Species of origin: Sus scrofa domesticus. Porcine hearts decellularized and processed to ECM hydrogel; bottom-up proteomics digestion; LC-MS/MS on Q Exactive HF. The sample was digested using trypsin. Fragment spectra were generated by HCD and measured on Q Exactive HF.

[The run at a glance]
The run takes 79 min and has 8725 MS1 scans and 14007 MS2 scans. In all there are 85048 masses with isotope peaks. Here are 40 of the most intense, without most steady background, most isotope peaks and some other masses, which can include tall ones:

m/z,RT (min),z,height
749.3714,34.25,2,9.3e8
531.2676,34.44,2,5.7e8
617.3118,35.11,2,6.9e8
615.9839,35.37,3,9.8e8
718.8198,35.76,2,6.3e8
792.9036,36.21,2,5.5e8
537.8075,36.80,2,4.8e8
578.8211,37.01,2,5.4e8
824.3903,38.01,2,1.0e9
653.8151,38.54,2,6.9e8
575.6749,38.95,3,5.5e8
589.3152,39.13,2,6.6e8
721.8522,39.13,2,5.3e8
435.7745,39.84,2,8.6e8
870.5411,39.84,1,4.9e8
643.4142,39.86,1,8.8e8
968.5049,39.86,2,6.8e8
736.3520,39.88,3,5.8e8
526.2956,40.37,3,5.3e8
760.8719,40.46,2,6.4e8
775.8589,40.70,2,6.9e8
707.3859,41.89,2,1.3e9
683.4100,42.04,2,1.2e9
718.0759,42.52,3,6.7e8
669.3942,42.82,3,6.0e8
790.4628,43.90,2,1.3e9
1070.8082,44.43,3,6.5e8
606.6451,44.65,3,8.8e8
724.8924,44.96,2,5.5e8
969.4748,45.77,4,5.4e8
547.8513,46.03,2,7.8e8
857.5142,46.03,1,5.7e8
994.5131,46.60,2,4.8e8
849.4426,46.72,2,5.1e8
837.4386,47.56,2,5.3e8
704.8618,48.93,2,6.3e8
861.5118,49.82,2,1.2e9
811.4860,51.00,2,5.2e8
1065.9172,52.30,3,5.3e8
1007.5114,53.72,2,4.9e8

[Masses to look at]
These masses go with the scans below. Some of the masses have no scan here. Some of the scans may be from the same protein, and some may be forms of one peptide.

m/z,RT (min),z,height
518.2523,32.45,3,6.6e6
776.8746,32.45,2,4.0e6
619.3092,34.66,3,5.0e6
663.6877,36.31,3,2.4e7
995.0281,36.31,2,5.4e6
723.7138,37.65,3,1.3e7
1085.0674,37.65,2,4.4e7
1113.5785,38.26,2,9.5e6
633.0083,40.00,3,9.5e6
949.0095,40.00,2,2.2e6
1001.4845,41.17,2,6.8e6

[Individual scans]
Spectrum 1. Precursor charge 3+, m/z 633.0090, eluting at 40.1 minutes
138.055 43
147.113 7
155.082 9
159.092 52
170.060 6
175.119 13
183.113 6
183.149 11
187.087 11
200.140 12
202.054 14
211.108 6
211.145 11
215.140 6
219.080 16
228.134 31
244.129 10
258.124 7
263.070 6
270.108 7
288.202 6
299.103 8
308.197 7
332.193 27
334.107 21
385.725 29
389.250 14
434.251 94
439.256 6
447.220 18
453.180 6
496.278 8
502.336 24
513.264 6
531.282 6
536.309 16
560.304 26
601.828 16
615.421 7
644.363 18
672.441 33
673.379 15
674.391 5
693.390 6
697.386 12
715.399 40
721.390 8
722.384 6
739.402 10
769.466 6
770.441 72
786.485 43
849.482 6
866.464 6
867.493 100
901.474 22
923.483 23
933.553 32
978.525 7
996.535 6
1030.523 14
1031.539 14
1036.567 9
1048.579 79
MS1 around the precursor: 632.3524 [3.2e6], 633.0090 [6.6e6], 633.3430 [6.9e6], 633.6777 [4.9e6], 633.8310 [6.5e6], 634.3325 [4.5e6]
Putative IDs:
#1 KDSVTLAWEPPLIDGGAK, confident
Fragment annotation:
y1	147.113
y4	332.193
y5	447.220
y6	560.304
y8	770.441
y8++	385.725
y9	867.493
y9++	434.251
y10	996.535
b2	244.129
b5	531.282
b6	644.363
b7	715.399
b8	901.474
b9	1030.523
y2-H2O	200.140
y9-H2O	849.482
y10-H2O	978.525
b5-H2O	513.264
b7-H2O	697.386
int(PL-CO)	183.149
int(PL)	211.145
int(TL)	215.140
int(AW)	258.124
int(PPL)	308.197
int(PLID)	439.256
int(PLIDG)	496.278
int(PPLID)	536.309
Imm-W	159.092
Likely also present: AM(ox)DFNGILTIR [z=2] - y1 175.119, b2 219.080, y2 288.202, b3 334.107, y3 389.250, y4 502.336, y5 615.421, y6 672.441, y7 786.485, y8 933.553, y9 1048.579

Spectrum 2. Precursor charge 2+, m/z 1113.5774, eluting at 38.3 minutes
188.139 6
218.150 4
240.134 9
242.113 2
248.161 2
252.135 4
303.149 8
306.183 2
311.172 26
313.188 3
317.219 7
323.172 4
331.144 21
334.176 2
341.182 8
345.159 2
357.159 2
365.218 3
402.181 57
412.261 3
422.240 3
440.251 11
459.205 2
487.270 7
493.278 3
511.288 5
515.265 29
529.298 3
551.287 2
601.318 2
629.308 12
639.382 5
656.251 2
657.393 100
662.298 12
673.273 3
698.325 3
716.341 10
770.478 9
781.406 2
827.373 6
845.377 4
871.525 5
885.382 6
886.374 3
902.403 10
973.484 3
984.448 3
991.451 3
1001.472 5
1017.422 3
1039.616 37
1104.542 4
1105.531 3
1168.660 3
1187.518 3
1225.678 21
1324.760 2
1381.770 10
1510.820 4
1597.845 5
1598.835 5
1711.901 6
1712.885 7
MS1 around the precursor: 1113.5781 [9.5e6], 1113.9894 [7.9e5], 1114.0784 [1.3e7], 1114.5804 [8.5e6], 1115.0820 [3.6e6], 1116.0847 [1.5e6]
Putative IDs:
#1 (cam)-IC(cam)AINSEGVGEPATIPGSVVAK, fairly confident
Fragment annotation:
y2	218.150
y3	317.219
y7	657.393
y8	770.478
y9	871.525
y11	1039.616
y12	1168.660
y13	1225.678
y14	1324.760
y15	1381.770
y16	1510.820
y17	1597.845
y18	1711.901
b2	331.144
b3	402.181
b4	515.265
b5	629.308
b6	716.341
b7	845.377
b8	902.403
b9	1001.472
y7-H2O	639.382
b6-H2O	698.325
b7-H2O	827.373
b8-NH3	885.382
b9-NH3	984.448
a2	303.149
a4	487.270
a5	601.318
a9	973.484
int(PGS)	242.113
int(PGSV)	341.182
int(C(cam)AI)	345.159
int(PGSVV)	440.251
int(C(cam)AIN)	459.205
int(PGSVVA)	511.288
y17 iso1	1598.835

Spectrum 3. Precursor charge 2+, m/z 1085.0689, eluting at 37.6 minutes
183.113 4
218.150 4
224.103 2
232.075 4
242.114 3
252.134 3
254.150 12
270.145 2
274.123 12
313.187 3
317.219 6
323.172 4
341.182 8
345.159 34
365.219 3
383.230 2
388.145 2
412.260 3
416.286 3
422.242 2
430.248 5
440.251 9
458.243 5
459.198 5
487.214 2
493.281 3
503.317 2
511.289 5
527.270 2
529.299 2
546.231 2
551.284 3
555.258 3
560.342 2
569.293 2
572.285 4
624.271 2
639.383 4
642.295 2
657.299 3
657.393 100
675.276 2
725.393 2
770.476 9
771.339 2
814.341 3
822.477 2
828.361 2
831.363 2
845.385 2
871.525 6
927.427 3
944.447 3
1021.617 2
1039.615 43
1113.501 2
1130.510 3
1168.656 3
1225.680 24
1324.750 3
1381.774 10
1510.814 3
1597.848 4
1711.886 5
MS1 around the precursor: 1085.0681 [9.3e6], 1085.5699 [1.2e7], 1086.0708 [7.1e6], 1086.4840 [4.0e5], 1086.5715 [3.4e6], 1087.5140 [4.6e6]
Compared with scan 2, the neutral mass is about 57.02 Da lighter. Shared peaks include scan 2's y11, y12, y13, y14, y15, y16, y17 and y18. Shifted by that mass: scan 2's b2 to 274.123, b3 to 345.159, b4 to 458.243, b5 to 572.285, b8 to 845.385.
Putative IDs:
#1 IC(cam)AINSEGVGEPATIPGSVVAK, confident
Fragment annotation:
y2	218.150
y3	317.219
y4	416.286
y5	503.317
y6	560.342
y7	657.393
y8	770.476
y9	871.525
y11	1039.615
y12	1168.656
y13	1225.680
y14	1324.750
y15	1381.774
y16	1510.814
y17	1597.848
y18	1711.886
b2	274.123
b3	345.159
b4	458.243
b5	572.285
b8	845.385
b9	944.447
b11	1130.510
y7-H2O	639.383
b5-NH3	555.258
b6-NH3	642.295
b7-NH3	771.339
b8-NH3	828.361
b9-NH3	927.427
a4	430.248
int(PGS-H2O)	224.103
int(C(cam)A)	232.075
int(PGS)	242.114
int(PAT-H2O)	252.134
int(PAT)	270.145
int(PGSV)	341.182
int(PATI)	383.230
int(NSEG)	388.145
int(PGSVV)	440.251
int(PGSVVA)	511.289

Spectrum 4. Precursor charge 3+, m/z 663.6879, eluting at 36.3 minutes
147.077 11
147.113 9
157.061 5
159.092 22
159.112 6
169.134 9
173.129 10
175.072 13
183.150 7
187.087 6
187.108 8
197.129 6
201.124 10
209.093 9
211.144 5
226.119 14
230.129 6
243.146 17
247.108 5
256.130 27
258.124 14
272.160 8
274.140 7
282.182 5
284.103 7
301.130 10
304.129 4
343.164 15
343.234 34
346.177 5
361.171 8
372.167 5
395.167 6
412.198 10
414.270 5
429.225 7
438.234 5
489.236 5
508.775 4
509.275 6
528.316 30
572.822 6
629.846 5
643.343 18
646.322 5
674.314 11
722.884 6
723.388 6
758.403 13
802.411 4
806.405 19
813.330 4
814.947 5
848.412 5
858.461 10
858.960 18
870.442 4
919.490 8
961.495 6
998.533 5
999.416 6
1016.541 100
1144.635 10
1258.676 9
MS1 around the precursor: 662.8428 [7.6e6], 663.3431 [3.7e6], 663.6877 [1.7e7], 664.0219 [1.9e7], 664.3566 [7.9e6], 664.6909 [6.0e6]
Putative IDs:
#1 SSVSLAWNKPIYDGGAPVK, confident
Fragment annotation:
y1	147.113
y3	343.234
y4	414.270
y6	528.316
y7	643.343
y8	806.405
y9	919.490
y10	1016.541
y10++	508.775
y11	1144.635
y11++	572.822
y12	1258.676
y12++	629.846
y13++	722.884
y14++	758.403
y15++	814.947
y16++	858.461
b2	175.072
b3	274.140
b4	361.171
y10-H2O	998.533
b2-H2O	157.061
b3-H2O	256.130
b4-H2O	343.164
a2	147.077
int(SV-CO)	159.112
int(PV-CO)	169.134
int(SL-CO)	173.129
int(PI-CO)	183.150
int(SV)	187.108
int(PV)	197.129
int(SL)	201.124
int(PI)	211.144
int(GAP)	226.119
int(AW-CO)	230.129
int(NK)	243.146
int(AW)	258.124
int(SLA)	272.160
int(WN)	301.130
int(AWN)	372.167
int(WNK)	429.225
int(PIYD)	489.236
Imm-W	159.092
y13++ iso1	723.388
y16++ iso1	858.960

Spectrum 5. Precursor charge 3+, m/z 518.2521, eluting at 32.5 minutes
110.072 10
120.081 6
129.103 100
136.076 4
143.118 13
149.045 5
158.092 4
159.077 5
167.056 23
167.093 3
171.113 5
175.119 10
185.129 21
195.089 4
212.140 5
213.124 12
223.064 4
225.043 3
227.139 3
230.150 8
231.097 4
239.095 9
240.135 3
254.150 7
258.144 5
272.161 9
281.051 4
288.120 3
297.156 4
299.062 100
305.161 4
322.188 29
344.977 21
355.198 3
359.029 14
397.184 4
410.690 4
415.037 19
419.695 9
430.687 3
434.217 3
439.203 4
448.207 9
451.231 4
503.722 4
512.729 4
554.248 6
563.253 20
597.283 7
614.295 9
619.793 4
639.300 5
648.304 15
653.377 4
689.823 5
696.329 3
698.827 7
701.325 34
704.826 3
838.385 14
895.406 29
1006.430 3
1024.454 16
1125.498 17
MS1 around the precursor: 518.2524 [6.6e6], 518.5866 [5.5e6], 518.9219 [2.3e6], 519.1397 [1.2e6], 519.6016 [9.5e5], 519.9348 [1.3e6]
Putative IDs:
#1 (cam)-VTGLTEGHSYEFR, fairly confident
Fragment annotation:
y1	175.119
y2	322.188
y3	451.231
y4	614.295
y5	701.325
y6	838.385
y6++	419.695
y7	895.406
y7++	448.207
y8	1024.454
y8++	512.729
y9	1125.498
y9++	563.253
y10++	619.793
y11++	648.304
y12++	698.827
b2	258.144
b12++	689.823
y1-NH3	158.092
y2-NH3	305.161
y6-H2O++	410.690
y7-H2O++	439.203
y8-H2O++	503.722
y9-H2O++	554.248
y11-H2O++	639.300
b2-H2O	240.135
b3-H2O	297.156
a1	129.103
a2	230.150
int(GL-CO)	143.118
int(TG)	159.077
int(GH-CO)	167.093
int(GL)	171.113
int(GH)	195.089
int(TE)	231.097
int(TGL-H2O)	254.150
int(TGL)	272.161
int(TEG)	288.120
Imm-H	110.072
Imm-F	120.081
Imm-Y	136.076

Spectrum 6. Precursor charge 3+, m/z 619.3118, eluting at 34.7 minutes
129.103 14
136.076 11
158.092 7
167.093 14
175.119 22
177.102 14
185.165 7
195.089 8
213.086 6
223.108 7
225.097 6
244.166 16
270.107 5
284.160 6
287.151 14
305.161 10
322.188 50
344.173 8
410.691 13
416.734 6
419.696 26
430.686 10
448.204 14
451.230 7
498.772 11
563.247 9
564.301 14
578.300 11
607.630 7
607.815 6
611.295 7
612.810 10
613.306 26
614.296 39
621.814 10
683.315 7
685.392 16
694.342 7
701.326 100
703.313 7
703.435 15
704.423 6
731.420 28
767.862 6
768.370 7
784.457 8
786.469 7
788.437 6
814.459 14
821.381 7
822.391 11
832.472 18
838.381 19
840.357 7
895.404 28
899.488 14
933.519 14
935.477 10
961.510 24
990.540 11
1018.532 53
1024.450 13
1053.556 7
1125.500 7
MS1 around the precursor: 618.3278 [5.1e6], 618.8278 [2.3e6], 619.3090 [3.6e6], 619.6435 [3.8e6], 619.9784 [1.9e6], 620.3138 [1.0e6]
Compared with scan 5, this peptide measures about 303.18 Da heavier. Recurring here: that scan's y5, y6, y6++, y7, y7++, y8, y9 and y9++.
Putative IDs:
#1 (cam)-FRVTGLTEGHSYEFR, leaning
Fragment annotation:
y1	175.119
y2	322.188
y3	451.230
y4	614.296
y5	701.326
y6	838.381
y6++	419.696
y7	895.404
y7++	448.204
y8	1024.450
y9	1125.500
y9++	563.247
b6	731.420
b7	832.472
b7++	416.734
b8	961.510
b9	1018.532
b10++	578.300
b11++	621.814
b13++	767.862
y1-NH3	158.092
y2-NH3	305.161
y5-H2O	683.315
y6-H2O++	410.691
b2-NH3	344.173
b7-H2O	814.459
b11-H2O++	612.810
b12-H2O++	694.342
a1	177.102
a8	933.519
a9	990.540
precursor-H2O+++	613.306
int(GH-CO)	167.093
int(GH)	195.089
int(HS)	225.097
Imm-Y	136.076
b13++ iso1	768.370

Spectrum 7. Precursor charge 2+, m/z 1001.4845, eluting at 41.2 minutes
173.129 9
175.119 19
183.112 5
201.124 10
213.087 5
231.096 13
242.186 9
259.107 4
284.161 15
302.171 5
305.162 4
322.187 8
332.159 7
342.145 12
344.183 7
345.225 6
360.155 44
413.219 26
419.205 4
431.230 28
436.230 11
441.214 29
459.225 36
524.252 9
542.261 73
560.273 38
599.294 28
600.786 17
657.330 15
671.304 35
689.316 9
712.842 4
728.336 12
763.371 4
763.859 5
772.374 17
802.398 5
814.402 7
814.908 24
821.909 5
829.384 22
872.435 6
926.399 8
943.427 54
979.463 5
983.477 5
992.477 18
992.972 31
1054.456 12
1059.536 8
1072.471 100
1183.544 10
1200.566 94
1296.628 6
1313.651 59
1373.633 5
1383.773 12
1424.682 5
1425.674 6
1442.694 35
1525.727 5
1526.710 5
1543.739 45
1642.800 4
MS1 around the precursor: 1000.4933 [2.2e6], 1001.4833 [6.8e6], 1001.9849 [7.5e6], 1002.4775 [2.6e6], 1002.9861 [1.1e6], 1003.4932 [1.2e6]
Putative IDs:
#1 (pyro)-QFTVTELKENTEYNFR, confident
Fragment annotation:
y1	175.119
y2	322.187
y3	436.230
y4	599.294
y5	728.336
y6	829.384
y7	943.427
y8	1072.471
y9	1200.566
y9++	600.786
y10	1313.651
y10++	657.330
y11	1442.694
y12	1543.739
y12++	772.374
y13	1642.800
y13++	821.909
y14++	872.435
b2	259.107
b3	360.155
b4	459.225
b5	560.273
b6	689.316
b7	802.398
b9	1059.536
y2-NH3	305.162
y3-NH3	419.205
y7-NH3	926.399
y8-H2O	1054.456
y9-NH3	1183.544
y10-NH3	1296.628
y11-H2O	1424.682
y11-NH3	1425.674
y11-H2O++	712.842
y12-H2O	1525.727
y12-NH3	1526.710
y12-H2O++	763.371
y12-NH3++	763.859
b3-H2O	342.145
b4-H2O	441.214
b5-H2O	542.261
b6-H2O	671.304
a3	332.159
a4	431.230
precursor-H2O++	992.477
precursor-NH3++	992.972
int(TV-CO)	173.129
int(TV-H2O)	183.112
int(TV)	201.124
int(TE-H2O)	213.087
int(TE)	231.096
int(LK)	242.186
int(TVT-H2O)	284.161
int(TVT)	302.171
int(TEL)	344.183

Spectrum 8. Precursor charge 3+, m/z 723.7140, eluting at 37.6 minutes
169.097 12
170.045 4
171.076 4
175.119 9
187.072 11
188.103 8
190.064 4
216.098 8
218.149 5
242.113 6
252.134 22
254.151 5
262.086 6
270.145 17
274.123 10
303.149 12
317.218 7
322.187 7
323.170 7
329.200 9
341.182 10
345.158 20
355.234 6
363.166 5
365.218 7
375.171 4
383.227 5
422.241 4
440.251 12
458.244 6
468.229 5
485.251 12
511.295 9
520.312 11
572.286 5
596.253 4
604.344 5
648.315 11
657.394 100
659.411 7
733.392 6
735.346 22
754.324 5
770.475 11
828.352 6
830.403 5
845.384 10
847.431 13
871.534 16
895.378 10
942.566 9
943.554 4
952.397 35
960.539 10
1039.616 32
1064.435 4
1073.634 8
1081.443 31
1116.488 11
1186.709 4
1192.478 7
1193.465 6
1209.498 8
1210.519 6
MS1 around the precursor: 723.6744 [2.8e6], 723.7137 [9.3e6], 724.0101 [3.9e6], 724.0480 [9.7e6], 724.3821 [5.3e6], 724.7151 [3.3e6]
The same neutral mass as scan 3, in a different charge state and at about the same time. The peaks in common include scan 3's b5, b8, y2, y3, y7, y8, y9 and y11.
Putative IDs:
#1 IC(cam)AINSEGVGEPATIPGSVVAK, confident
Fragment annotation:
y2	218.149
y3	317.218
y7	657.394
y7++	329.200
y8	770.475
y9	871.534
y10	942.566
y11	1039.616
y11++	520.312
b2	274.123
b3	345.158
b4	458.244
b5	572.286
b8	845.384
y13-H2O++	604.344
b8-NH3	828.352
int(PA)	169.097
int(EG)	187.072
int(PGS)	242.113
int(PAT-H2O)	252.134
int(PAT)	270.145
int(PGSV)	341.182
int(PATI)	383.227
int(PGSVV)	440.251
Likely also present: NTFKIENLQEGC(cam)SYYFR [z=3] - y1 175.119, b2 216.098, y2 322.187, b3 363.166, y3 485.251, y4 648.315, b6 733.392, y5 735.346, b7 847.431, y6 895.378, y7 952.397, y8 1081.443, y9 1209.498

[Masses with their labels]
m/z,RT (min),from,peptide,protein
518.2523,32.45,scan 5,(cam)-VTGLTEGHSYEFR,Titin (A0A8D0P1X1)
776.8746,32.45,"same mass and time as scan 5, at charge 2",(cam)-VTGLTEGHSYEFR,Titin (A0A8D0P1X1)
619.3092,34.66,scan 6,(cam)-FRVTGLTEGHSYEFR (uncertain),"Titin (A0A8D0P1X1), if the peptide is right"
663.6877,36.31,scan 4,SSVSLAWNKPIYDGGAPVK,Titin (A0A8D0P1X1)
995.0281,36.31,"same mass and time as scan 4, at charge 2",SSVSLAWNKPIYDGGAPVK,Titin (A0A8D0P1X1)
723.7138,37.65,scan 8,IC(cam)AINSEGVGEPATIPGSVVAK,Titin (A0A8D0P1X1)
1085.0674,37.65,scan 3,IC(cam)AINSEGVGEPATIPGSVVAK,Titin (A0A8D0P1X1)
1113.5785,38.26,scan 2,(cam)-IC(cam)AINSEGVGEPATIPGSVVAK,Titin (A0A8D0P1X1)
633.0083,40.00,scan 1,KDSVTLAWEPPLIDGGAK,Titin (A0A8D0P1X1)
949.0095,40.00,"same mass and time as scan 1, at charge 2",KDSVTLAWEPPLIDGGAK,Titin (A0A8D0P1X1)
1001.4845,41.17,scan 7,(pyro)-QFTVTELKENTEYNFR,Titin (A0A8D0P1X1)

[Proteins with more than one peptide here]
- Scans 1, 2, 3, 4, 5, 7 and 8: 5 peptides of Titin (A0A8D0P1X1). These scans cover residues 18571-18583, 18625-18643, 18670-18707 and 18820-18837 of its 27034 residues. Scan 6 may belong here too.